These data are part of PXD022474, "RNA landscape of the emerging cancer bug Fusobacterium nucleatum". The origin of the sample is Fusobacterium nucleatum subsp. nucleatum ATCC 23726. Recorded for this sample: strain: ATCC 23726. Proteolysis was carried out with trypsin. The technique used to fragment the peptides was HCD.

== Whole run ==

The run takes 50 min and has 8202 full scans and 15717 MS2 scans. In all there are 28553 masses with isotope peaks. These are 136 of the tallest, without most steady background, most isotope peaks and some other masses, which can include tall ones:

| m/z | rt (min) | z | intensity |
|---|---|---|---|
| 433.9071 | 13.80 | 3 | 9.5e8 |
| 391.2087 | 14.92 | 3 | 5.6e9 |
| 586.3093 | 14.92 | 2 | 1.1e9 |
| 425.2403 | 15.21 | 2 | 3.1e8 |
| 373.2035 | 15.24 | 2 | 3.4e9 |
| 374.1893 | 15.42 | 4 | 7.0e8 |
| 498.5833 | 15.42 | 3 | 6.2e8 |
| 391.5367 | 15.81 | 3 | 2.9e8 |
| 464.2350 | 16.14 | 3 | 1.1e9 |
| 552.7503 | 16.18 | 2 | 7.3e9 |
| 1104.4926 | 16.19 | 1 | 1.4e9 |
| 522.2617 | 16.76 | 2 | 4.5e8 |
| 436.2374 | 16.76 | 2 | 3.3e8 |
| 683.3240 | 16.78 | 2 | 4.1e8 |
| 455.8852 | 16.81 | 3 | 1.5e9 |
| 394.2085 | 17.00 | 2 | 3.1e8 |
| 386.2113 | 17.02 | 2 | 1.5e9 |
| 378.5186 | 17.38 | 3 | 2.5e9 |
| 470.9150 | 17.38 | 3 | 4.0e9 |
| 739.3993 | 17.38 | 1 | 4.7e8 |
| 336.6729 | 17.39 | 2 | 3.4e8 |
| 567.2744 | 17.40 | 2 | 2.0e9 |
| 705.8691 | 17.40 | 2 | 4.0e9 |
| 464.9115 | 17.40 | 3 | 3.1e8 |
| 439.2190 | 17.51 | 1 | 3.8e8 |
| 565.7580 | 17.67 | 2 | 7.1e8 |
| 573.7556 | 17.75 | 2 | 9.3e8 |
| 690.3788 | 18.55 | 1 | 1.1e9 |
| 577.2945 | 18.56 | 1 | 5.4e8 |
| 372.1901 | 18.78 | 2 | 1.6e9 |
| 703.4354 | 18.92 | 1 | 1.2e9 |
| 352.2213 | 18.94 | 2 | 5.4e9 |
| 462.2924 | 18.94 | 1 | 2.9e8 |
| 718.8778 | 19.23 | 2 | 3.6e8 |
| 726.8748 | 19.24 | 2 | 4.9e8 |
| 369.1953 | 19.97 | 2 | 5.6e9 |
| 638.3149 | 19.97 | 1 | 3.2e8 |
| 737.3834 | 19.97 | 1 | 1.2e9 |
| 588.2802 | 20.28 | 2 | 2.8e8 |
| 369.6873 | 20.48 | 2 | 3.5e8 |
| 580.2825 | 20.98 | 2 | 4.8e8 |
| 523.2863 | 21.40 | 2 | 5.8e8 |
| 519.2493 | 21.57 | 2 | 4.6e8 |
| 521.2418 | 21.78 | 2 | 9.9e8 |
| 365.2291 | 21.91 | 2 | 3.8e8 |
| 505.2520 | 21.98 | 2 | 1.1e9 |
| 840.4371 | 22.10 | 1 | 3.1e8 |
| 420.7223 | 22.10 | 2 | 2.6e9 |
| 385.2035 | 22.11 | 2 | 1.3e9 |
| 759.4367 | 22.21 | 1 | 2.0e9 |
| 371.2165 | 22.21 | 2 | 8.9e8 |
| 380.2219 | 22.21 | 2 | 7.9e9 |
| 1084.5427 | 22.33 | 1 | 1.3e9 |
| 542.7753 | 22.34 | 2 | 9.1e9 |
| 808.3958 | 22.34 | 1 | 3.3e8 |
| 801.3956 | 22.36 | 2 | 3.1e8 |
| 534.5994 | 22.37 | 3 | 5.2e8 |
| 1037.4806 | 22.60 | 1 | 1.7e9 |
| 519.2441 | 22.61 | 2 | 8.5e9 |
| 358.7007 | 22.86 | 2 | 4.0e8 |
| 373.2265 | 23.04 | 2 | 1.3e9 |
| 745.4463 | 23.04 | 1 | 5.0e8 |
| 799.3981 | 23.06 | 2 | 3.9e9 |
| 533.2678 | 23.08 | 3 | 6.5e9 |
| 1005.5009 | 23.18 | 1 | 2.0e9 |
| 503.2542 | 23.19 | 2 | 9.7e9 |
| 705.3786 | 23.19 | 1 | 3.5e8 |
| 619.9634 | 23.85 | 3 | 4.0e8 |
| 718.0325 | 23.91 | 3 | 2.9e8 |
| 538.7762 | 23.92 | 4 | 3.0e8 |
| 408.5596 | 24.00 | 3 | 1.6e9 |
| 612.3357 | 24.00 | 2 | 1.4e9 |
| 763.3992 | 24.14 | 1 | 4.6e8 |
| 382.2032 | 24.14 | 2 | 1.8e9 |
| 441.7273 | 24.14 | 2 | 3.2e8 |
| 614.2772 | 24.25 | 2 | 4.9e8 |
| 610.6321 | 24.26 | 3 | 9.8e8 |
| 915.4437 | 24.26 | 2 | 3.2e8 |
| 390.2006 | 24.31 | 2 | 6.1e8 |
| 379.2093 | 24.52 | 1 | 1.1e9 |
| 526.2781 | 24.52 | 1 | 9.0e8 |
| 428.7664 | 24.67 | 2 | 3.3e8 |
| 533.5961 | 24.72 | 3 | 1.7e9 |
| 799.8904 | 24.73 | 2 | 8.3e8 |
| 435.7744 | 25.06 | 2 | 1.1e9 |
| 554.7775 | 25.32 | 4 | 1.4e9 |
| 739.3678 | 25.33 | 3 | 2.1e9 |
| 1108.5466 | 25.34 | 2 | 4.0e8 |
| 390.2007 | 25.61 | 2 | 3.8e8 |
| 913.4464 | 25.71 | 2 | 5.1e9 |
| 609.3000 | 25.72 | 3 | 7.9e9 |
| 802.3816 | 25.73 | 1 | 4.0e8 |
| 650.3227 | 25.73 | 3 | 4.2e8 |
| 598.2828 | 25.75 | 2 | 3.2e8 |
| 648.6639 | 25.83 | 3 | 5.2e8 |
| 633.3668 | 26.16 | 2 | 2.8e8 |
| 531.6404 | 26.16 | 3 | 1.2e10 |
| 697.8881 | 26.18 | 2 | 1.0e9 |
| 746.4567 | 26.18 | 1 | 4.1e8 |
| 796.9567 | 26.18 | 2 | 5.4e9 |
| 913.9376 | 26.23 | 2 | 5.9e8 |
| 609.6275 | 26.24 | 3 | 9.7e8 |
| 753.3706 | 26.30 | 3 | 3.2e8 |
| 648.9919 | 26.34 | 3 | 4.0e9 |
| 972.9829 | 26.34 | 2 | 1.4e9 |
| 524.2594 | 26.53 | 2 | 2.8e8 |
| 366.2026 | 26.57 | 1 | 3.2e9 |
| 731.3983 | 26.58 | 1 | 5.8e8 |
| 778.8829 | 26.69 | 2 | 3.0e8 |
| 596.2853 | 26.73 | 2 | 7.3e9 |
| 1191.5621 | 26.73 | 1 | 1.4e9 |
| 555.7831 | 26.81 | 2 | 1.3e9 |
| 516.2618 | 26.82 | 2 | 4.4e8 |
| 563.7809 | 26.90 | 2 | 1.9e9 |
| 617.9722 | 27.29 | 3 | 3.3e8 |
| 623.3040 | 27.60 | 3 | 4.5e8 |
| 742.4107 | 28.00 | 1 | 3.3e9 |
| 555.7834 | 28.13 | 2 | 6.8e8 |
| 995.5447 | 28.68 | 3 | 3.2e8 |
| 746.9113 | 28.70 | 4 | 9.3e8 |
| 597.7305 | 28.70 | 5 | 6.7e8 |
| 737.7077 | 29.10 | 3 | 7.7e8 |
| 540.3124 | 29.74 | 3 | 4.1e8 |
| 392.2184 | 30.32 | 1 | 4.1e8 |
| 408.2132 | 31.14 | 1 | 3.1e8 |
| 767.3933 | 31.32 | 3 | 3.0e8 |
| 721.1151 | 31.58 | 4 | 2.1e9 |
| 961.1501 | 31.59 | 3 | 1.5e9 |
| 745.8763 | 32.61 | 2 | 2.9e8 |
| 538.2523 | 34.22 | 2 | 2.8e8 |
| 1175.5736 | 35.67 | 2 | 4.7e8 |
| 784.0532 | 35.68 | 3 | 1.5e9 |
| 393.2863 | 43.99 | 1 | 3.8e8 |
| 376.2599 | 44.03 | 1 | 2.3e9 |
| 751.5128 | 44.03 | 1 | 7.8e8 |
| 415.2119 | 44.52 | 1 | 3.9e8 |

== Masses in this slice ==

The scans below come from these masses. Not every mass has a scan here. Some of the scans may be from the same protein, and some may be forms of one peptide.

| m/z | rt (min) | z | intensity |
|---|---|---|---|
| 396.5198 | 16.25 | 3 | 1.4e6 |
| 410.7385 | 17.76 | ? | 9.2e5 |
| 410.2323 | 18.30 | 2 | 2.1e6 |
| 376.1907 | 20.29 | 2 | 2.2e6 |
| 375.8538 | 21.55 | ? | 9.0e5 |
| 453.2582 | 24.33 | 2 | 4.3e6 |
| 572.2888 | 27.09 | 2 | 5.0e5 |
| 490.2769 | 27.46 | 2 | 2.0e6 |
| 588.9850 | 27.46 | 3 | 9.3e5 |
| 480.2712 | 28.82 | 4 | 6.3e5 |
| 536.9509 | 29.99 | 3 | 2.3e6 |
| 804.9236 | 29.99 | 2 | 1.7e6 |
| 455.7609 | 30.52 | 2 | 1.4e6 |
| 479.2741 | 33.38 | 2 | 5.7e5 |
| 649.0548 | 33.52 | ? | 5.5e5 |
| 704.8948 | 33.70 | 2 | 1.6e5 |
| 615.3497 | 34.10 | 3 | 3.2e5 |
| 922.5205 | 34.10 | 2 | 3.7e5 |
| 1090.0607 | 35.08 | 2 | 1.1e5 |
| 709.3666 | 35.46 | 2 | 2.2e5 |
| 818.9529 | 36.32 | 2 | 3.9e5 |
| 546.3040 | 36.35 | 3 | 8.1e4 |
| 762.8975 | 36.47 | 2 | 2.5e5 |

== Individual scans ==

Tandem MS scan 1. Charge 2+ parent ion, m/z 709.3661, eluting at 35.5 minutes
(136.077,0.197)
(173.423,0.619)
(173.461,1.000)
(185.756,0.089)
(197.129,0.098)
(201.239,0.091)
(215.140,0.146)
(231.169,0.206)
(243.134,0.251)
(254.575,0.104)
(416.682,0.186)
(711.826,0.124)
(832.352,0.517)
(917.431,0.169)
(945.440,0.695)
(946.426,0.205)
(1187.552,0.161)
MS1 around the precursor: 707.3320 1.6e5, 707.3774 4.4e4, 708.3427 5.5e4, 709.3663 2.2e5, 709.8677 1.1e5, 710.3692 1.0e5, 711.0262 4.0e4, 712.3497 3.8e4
Interpreted peaks:
945.440  b9
832.352  b8
231.169  y2
416.682  b8²⁺
1187.552  b11
Candidate sequences:
  (ac)-KGDSAEMAIIELV | outside chance
From: Large ribosomal subunit protein bL17 (rplQ, Q8RE45), if the peptide is right

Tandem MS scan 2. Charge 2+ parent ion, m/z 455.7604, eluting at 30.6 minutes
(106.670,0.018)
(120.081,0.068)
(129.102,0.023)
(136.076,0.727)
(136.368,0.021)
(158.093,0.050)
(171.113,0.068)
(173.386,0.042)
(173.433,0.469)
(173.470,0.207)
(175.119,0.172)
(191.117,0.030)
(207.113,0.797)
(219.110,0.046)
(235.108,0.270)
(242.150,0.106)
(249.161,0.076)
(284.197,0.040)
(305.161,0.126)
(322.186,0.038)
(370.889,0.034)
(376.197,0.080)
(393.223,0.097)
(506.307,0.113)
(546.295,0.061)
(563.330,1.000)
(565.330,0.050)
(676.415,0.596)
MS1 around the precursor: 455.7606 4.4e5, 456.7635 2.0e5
Interpreted peaks:
563.330  y5
207.113  a2
136.076  imm(Y)
676.415  y6
235.108  b2
175.119  y1
305.161  y2-NH3
506.307  y4
242.150  internal GLA
393.223  y3
376.197  y3-NH3
171.113  internal IG
120.081  imm(F)
546.295  y5-NH3
158.093  y1-NH3
284.197  internal IGL
322.186  y2
Candidate sequences:
  AYIGLAFR | secure
From: Serine/threonine protein kinase (HMPREF0397_2114, D5RFX9)

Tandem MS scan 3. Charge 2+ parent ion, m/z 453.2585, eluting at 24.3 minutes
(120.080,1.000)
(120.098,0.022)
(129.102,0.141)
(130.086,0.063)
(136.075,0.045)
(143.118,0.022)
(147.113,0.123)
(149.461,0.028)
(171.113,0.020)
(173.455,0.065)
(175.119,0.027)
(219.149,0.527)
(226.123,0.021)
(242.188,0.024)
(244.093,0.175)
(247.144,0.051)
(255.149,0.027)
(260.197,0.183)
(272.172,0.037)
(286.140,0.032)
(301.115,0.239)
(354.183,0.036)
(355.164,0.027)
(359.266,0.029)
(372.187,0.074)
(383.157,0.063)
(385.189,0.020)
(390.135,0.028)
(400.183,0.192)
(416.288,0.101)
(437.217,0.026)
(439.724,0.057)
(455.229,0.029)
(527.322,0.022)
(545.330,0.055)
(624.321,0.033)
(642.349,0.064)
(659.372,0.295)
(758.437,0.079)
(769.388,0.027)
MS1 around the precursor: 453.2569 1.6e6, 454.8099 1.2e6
Interpreted peaks:
120.080  imm(F)
219.149  a2
659.372  y6
301.115  internal NEG
400.183  internal VNEG
260.197  y2
244.093  internal NE
129.102  y1-H2O
147.113  y1
416.288  y4
758.437  y7
642.349  y6-NH3
130.086  y1-NH3
545.330  y5
247.144  b2
286.140  internal EGV
359.266  y3
242.188  y2-H2O
527.322  y5-H2O
Candidate sequences:
  FVNEGVLK | secure
From: Serine/threonine protein kinase (HMPREF0397_2114, D5RFX9)

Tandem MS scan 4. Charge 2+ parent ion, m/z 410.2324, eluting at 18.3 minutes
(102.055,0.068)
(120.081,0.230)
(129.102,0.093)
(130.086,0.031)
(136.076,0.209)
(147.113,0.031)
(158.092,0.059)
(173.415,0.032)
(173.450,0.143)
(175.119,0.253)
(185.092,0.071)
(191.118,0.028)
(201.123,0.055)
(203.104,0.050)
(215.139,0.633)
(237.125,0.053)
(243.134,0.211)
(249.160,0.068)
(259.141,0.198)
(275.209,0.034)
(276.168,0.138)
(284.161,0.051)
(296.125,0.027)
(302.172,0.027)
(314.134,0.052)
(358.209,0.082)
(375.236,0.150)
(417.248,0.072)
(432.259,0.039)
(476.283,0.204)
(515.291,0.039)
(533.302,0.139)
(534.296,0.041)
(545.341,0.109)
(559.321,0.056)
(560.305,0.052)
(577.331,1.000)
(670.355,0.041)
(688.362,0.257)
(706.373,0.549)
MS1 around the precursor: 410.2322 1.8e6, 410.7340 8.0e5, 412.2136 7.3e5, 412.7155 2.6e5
Interpreted peaks:
577.331  y5
215.139  a2
706.373  y6
688.362  y6-H2O
175.119  y1
243.134  b2
476.283  y4
259.141  y2-NH3
375.236  y3
276.168  y2
358.209  y3-NH3
185.092  internal TT-H2O
102.055  imm(E)
158.092  y1-NH3
559.321  y5-H2O
201.123  internal TV
560.305  y5-NH3
284.161  internal TTV-H2O
203.104  internal TT
302.172  internal TTV
Candidate sequences:
  IETTVTR | secure
From: Large ribosomal subunit protein bL17 (rplQ, Q8RE45)

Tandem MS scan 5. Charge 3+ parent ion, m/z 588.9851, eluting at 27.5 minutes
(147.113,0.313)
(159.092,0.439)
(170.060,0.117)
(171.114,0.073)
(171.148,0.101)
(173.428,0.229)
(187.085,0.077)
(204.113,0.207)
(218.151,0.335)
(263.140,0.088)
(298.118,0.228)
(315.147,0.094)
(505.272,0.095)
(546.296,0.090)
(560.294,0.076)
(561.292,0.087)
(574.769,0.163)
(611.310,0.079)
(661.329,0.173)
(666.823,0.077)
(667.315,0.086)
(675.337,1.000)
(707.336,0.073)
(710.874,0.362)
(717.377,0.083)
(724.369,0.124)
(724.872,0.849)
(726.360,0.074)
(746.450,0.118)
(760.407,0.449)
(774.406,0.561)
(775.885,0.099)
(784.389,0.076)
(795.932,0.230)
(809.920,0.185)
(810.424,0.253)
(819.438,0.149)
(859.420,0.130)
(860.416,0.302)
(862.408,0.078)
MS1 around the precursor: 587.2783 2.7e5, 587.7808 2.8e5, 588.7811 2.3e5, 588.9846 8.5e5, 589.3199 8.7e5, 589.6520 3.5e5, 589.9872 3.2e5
Interpreted peaks:
675.337  b11²⁺
724.872  b12²⁺
774.406  b13²⁺
218.151  y2
147.113  y1
810.424  b14²⁺+i
795.932  y14-H2O²⁺
809.920  b14²⁺
546.296  b9²⁺
666.823  b11-NH3²⁺
560.294  b5
171.114  internal VA
Candidate sequences:
  RNAFAFLRDEEVVAK | probable
From: Large ribosomal subunit protein bL17 (rplQ, Q8RE45)

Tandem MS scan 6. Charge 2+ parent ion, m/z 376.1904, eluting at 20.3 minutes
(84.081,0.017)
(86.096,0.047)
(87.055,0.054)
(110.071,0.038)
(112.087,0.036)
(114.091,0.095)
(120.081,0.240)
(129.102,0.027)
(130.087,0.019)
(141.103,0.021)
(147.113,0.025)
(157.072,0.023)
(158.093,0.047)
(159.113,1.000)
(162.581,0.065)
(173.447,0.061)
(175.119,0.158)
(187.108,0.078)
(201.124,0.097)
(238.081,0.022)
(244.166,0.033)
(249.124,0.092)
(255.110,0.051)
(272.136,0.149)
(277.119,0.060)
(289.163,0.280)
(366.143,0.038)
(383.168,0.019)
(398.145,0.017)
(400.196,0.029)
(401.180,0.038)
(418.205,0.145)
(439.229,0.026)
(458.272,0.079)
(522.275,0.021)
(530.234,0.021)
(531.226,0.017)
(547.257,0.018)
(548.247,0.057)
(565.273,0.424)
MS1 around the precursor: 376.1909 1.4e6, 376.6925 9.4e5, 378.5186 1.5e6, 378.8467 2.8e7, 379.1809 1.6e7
Interpreted peaks:
159.113  a2
565.273  y5
120.081  imm(F)
175.119  y1
187.108  b2
548.247  y5-NH3
158.093  y1-NH3
112.087  imm(R-NH3)
547.257  y5-H2O
Candidate sequences:
  SVGDAFR | uncertain
From: Ribonuclease J (rnj, D5RD58), if the peptide is right

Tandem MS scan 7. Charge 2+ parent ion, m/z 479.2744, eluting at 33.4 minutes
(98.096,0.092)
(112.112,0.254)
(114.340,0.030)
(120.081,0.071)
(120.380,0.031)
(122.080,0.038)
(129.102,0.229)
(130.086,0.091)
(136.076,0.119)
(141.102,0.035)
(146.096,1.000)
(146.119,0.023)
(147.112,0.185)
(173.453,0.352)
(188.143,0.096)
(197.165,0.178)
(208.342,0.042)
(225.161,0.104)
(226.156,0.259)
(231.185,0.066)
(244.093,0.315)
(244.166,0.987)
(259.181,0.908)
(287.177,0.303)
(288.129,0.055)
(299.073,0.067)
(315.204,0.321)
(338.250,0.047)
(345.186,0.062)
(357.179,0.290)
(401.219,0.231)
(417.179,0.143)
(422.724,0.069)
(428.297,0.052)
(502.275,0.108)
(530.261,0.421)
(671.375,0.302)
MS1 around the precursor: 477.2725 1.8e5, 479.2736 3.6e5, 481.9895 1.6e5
Interpreted peaks:
244.166  y2
259.181  a2
530.261  b4
315.204  y3
244.093  internal NE
287.177  b2
671.375  y6
357.179  internal NEI
226.156  y2-H2O
112.112  a1
401.219  b3
129.102  y1-H2O
147.112  y1
130.086  y1-NH3
120.081  imm(F)
Candidate sequences:
  (+26)-IFNEIAPK | probable
From: Large ribosomal subunit protein bL17 (rplQ, Q8RE45)

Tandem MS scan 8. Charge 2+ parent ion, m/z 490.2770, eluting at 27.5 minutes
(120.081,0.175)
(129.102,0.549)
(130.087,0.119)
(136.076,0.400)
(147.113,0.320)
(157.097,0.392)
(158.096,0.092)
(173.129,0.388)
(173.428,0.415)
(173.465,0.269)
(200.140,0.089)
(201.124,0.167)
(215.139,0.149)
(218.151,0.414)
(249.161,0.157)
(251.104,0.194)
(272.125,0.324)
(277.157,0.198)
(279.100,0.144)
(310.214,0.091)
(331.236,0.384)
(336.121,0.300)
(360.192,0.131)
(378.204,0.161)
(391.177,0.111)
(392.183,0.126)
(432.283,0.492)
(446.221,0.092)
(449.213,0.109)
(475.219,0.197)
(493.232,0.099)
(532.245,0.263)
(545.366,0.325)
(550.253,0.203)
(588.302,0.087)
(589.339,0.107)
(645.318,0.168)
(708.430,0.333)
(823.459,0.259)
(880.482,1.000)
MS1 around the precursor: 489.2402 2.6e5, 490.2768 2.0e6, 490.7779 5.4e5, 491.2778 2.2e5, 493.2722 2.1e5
Interpreted peaks:
880.482  y8
129.102  a2
432.283  y4
218.151  y2
136.076  imm(Y)
157.097  b2
331.236  y3
708.430  y6
545.366  y5
272.125  b3
147.113  y1
336.121  internal GDY
823.459  y7
277.157  internal YL
251.104  internal DY-CO
201.124  y2-NH3
378.204  internal YLT
249.161  internal YL-CO
215.139  internal LT
279.100  internal DY
360.192  internal YLT-H2O
392.183  internal DYL
130.087  y1-NH3
493.232  internal DYLT
200.140  y2-H2O
Candidate sequences:
  VGDYLTLAK | secure
From: Glycosyltransferase, group 1 family protein (HMPREF0397_0424, D5RB39)

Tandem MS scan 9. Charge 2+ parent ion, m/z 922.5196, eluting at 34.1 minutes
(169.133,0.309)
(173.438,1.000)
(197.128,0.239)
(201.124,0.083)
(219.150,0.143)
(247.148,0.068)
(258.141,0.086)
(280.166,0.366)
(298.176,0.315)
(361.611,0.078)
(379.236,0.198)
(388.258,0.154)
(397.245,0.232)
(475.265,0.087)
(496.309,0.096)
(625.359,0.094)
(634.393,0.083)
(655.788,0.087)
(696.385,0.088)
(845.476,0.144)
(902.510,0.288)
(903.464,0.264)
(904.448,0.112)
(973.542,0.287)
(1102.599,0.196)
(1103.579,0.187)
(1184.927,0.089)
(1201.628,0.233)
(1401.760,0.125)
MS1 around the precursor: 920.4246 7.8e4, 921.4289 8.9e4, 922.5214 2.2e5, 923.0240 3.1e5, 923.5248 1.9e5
Interpreted peaks:
280.166  internal PVT-H2O
298.176  internal PVT
902.510  y8
973.542  y9
397.245  internal VPVT
1102.599  y10
388.258  y3
845.476  y7
219.150  a2
1401.760  y13
625.359  b6-H2O
258.141  y2-NH3
634.393  y5
247.148  b2
Candidate sequences:
  FVPVTVVEAGPNFVLQK | secure
From: Large ribosomal subunit protein uL3 (rplC, Q8RIF5)

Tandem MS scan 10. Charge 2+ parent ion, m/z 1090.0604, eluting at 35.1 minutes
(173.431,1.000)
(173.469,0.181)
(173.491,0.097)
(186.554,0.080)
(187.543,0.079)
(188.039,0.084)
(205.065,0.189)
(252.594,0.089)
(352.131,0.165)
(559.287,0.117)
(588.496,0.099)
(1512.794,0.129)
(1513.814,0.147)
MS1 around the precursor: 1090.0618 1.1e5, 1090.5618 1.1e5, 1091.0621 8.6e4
Interpreted peaks:
205.065  b2
352.131  b3
1512.794  y14
Candidate sequences:
  GM(ox)FITTPEEQGIWAGTILAK | uncertain
From: Putative adenylate-forming enzyme (paaK, D5RCS8), if the peptide is right

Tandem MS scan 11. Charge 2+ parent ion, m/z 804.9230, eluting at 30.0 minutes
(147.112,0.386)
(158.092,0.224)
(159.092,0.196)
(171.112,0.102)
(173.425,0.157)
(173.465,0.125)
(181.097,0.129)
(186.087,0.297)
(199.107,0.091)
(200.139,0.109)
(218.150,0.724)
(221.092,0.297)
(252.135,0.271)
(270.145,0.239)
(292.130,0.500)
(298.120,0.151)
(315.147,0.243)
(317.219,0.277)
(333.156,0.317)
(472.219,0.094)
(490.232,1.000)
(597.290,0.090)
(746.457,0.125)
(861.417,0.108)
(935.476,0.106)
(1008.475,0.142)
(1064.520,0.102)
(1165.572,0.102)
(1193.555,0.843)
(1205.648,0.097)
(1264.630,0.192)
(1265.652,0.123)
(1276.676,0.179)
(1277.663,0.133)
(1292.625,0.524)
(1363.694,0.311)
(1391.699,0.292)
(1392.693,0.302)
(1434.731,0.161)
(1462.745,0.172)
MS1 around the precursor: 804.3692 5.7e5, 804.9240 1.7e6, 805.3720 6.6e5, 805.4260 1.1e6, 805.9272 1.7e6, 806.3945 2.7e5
Compared with scan 5, this peptide measures about 156.10 Da lighter. Shared peaks include that scan's y1 and y2. Moved by the same mass, divided by the ion's charge: that scan's b11²⁺ to 597.290 (b10²⁺ here).
Interpreted peaks:
1193.555  b10
218.150  y2
1292.625  b11
147.112  y1
333.156  b3
1363.694  a12
1392.693  b12+i
186.087  b2
1391.699  b12
317.219  y3
315.147  b3-H2O
158.092  a2
1264.630  a11
1276.676  y11
1462.745  b13
1434.731  a13
200.139  y2-H2O
935.476  b8
171.112  internal VA
1064.520  b9
1205.648  y10
597.290  b10²⁺
Candidate sequences:
  NAFAFLRDEEVVAK | secure
From: Large ribosomal subunit protein bL17 (rplQ, Q8RE45)

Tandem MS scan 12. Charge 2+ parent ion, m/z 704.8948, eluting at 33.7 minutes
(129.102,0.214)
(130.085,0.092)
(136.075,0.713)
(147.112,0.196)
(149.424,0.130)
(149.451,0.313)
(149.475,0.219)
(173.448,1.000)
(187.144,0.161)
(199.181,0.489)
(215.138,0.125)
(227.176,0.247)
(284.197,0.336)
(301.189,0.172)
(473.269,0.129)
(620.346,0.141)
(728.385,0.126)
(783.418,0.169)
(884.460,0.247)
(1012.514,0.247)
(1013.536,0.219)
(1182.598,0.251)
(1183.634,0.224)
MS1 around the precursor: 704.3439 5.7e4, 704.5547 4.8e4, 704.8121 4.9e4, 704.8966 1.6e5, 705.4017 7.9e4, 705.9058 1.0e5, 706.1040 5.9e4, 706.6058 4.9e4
Interpreted peaks:
136.075  imm(Y)
199.181  a2
284.197  b3
1182.598  y11
1012.514  y9
884.460  y8
227.176  b2
129.102  y1-H2O
147.112  y1
301.189  y3
783.418  y7
620.346  y6
473.269  y5
130.085  y1-NH3
Candidate sequences:
  LLGLQTYFTAGPK | secure
From: Ribosome-binding ATPase YchF (ychF, D5RB30)

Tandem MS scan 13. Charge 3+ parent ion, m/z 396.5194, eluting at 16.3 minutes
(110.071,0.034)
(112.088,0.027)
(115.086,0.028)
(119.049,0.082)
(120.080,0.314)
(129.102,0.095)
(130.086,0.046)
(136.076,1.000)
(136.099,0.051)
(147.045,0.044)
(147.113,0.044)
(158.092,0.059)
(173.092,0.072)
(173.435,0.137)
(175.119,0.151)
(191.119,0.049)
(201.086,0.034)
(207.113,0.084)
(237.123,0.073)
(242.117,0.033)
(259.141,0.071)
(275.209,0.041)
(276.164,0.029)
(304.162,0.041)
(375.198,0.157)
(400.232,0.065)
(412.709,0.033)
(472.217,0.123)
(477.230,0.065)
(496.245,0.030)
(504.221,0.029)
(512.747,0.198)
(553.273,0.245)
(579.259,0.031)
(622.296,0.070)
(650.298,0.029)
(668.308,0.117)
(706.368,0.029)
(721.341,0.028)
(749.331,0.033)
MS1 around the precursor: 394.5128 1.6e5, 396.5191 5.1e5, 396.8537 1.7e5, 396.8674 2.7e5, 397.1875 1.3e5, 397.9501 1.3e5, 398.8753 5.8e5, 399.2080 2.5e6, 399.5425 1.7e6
Interpreted peaks:
136.076  imm(Y)
553.273  y5
512.747  y9²⁺
175.119  y1
472.217  internal AERN(deam)
668.308  y6
207.113  a2
173.092  internal AE-CO
259.141  y2-NH3
477.230  y8²⁺
158.092  y1-NH3
201.086  internal AE
412.709  y7²⁺
749.331  b7
496.245  y4
276.164  y2
504.221  y9-NH3²⁺
650.298  y6-H2O
112.088  imm(R-NH3)
Candidate sequences:
  YAERN(deam)GGYTR | secure
From: Large ribosomal subunit protein bL17 (rplQ, Q8RE45)

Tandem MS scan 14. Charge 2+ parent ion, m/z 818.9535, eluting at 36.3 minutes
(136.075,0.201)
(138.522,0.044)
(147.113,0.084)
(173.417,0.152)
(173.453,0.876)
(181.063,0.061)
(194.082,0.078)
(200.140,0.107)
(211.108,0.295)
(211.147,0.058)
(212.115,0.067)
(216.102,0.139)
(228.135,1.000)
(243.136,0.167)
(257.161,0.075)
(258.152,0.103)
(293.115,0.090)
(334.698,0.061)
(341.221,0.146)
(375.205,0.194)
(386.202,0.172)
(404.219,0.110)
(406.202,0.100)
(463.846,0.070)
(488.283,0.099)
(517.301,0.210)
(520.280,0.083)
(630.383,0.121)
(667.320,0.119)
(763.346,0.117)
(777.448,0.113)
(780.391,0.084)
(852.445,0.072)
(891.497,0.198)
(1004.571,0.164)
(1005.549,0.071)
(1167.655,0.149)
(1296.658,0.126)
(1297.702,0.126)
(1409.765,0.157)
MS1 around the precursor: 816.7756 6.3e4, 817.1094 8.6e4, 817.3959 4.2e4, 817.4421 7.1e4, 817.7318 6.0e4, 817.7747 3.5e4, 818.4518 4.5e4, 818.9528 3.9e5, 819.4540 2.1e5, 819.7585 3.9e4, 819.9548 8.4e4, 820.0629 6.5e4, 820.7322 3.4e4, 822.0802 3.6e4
Interpreted peaks:
228.135  b2
211.108  b2-NH3
517.301  y4
136.075  imm(Y)
891.497  y7
375.205  internal INF
386.202  y3-H2O
243.136  internal IE
1004.571  y8
1409.765  y11
1167.655  y9
341.221  b3
1296.658  y10
630.383  y5
777.448  y6
404.219  y3
200.140  a2
406.202  internal IEY
293.115  internal EY
147.113  y1
257.161  y2-H2O
Candidate sequences:
  VQIEYINFLLEQK | secure
From: Glycosyltransferase, group 1 family protein (HMPREF0397_0424, D5RB39)

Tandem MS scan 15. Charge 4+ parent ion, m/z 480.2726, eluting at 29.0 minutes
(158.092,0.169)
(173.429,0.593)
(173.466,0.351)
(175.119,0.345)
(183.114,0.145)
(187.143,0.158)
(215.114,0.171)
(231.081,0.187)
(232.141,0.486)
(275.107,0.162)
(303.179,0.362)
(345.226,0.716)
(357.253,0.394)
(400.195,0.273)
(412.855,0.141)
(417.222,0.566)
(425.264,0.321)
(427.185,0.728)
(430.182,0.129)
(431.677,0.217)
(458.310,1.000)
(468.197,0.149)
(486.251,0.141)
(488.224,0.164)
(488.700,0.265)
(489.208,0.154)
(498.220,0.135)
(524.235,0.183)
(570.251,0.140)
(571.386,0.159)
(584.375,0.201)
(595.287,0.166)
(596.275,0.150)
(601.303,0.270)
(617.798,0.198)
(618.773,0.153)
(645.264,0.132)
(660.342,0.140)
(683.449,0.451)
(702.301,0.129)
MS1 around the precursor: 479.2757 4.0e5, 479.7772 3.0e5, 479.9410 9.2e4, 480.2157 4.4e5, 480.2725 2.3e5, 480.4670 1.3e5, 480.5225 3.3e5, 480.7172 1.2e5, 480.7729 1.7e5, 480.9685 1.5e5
Interpreted peaks:
458.310  y4
345.226  y3
232.141  y2
175.119  y1
617.798  b10²⁺
215.114  y2-NH3
158.092  y1-NH3
571.386  y5
486.251  b4
Candidate sequences:
  LKEDNVYKDEIILLGR | probable
From: Glycosyltransferase, group 1 family protein (HMPREF0397_0424, D5RB39)

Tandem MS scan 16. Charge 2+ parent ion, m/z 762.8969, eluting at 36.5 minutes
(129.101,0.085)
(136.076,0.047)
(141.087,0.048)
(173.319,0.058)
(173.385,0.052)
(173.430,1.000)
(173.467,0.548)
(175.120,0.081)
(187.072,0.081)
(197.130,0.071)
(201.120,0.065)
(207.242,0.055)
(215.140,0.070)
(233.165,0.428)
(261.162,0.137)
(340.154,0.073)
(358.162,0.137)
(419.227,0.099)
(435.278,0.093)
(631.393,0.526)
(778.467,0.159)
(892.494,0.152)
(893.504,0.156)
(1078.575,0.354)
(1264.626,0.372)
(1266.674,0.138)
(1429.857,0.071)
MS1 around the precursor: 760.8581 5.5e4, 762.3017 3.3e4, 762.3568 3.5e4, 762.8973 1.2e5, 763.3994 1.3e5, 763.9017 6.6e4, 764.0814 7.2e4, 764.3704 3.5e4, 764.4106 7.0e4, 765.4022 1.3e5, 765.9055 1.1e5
Interpreted peaks:
631.393  y5
233.165  a2
1264.626  y11
1078.575  y9
778.467  y6
893.504  y7+i
892.494  y7
261.162  b2
435.278  y3
175.120  y1
187.072  internal GE
197.130  internal PV
Candidate sequences:
  LFGEGENFPVLFR | secure
From: Efflux ABC transporter, permease protein (HMPREF0397_1341, D5RDQ6)

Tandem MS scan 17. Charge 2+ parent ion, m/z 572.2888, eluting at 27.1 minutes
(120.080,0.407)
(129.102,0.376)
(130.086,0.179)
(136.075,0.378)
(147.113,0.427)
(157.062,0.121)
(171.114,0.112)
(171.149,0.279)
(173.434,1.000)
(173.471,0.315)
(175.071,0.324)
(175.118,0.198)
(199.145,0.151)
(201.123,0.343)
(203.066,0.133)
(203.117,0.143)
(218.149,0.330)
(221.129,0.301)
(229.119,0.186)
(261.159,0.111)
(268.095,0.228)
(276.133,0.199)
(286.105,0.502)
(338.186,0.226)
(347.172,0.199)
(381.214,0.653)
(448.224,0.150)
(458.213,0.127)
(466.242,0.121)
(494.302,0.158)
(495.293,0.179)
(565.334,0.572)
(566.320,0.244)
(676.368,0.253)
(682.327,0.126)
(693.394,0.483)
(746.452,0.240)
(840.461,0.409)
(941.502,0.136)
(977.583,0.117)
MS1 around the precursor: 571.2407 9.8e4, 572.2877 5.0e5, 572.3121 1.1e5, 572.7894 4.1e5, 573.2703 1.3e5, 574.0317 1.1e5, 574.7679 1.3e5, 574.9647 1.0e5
Interpreted peaks:
381.214  y3
565.334  y5
286.105  b3-H2O
693.394  y6
147.113  y1
840.461  y7
120.080  imm(F)
136.075  imm(Y)
129.102  y1-H2O
201.123  y2-NH3
218.149  y2
175.071  a2
676.368  y6-NH3
347.172  internal FQA
276.133  internal FQ
130.086  y1-NH3
494.302  y4
941.502  y8
203.066  b2
Candidate sequences:
  DSTFQAIYAK | secure
From: N-acetyl sugar amidotransferase (HMPREF0397_1941, D5RFF6)

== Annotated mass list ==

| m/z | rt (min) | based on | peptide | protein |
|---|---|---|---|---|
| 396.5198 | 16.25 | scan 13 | YAERN(deam)GGYTR | rplQ |
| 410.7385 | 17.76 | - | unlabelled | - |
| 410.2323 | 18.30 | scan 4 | IETTVTR | rplQ |
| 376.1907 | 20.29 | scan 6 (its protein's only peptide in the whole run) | SVGDAFR (only a guess) | rnj, if the peptide is right (rests on one peptide) |
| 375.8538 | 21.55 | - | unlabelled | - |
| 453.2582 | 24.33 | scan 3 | FVNEGVLK | Serine/threonine protein kinase (D5RFX9) |
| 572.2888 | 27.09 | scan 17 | DSTFQAIYAK | N-acetyl sugar amidotransferase (D5RFF6) |
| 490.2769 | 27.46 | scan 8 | VGDYLTLAK | Glycosyltransferase, group 1 family protein (D5RB39) |
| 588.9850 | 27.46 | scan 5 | RNAFAFLRDEEVVAK | rplQ |
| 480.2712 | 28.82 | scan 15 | LKEDNVYKDEIILLGR | Glycosyltransferase, group 1 family protein (D5RB39) |
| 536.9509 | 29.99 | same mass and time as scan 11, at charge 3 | NAFAFLRDEEVVAK | rplQ |
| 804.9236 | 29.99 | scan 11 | NAFAFLRDEEVVAK | rplQ |
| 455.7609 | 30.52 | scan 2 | AYIGLAFR | Serine/threonine protein kinase (D5RFX9) |
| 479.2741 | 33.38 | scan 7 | (+26)-IFNEIAPK | rplQ |
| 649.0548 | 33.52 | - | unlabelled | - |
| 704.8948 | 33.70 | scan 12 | LLGLQTYFTAGPK | ychF |
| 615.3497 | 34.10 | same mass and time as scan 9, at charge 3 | FVPVTVVEAGPNFVLQK | rplC |
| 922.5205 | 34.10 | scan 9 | FVPVTVVEAGPNFVLQK | rplC |
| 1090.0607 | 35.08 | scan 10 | GM(ox)FITTPEEQGIWAGTILAK (uncertain) | paaK, if the peptide is right |
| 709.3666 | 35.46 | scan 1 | (ac)-KGDSAEMAIIELV (only a guess) | rplQ, if the peptide is right |
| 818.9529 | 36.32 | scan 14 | VQIEYINFLLEQK | Glycosyltransferase, group 1 family protein (D5RB39) |
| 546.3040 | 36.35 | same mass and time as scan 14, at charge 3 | VQIEYINFLLEQK | Glycosyltransferase, group 1 family protein (D5RB39) |
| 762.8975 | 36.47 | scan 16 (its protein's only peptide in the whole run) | LFGEGENFPVLFR | Efflux ABC transporter, permease protein (D5RDQ6) (rests on one peptide) |

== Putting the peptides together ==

- Scans 2 and 3: 2 peptides of Serine/threonine protein kinase (HMPREF0397_2114, D5RFX9). These scans cover residues 272-279 and 417-424 of its 427 residues.
- Scans 4, 5, 7, 11 and 13: 5 peptides of Large ribosomal subunit protein bL17 (rplQ, Q8RE45). These scans cover residues 34-40 and 64-96 of its 116 residues. Scan 1 may belong here too.
- Scans 8, 14 and 15: 3 peptides of Glycosyltransferase, group 1 family protein (HMPREF0397_0424, D5RB39). These scans cover residues 19-31, 265-280 and 340-348 of its 381 residues.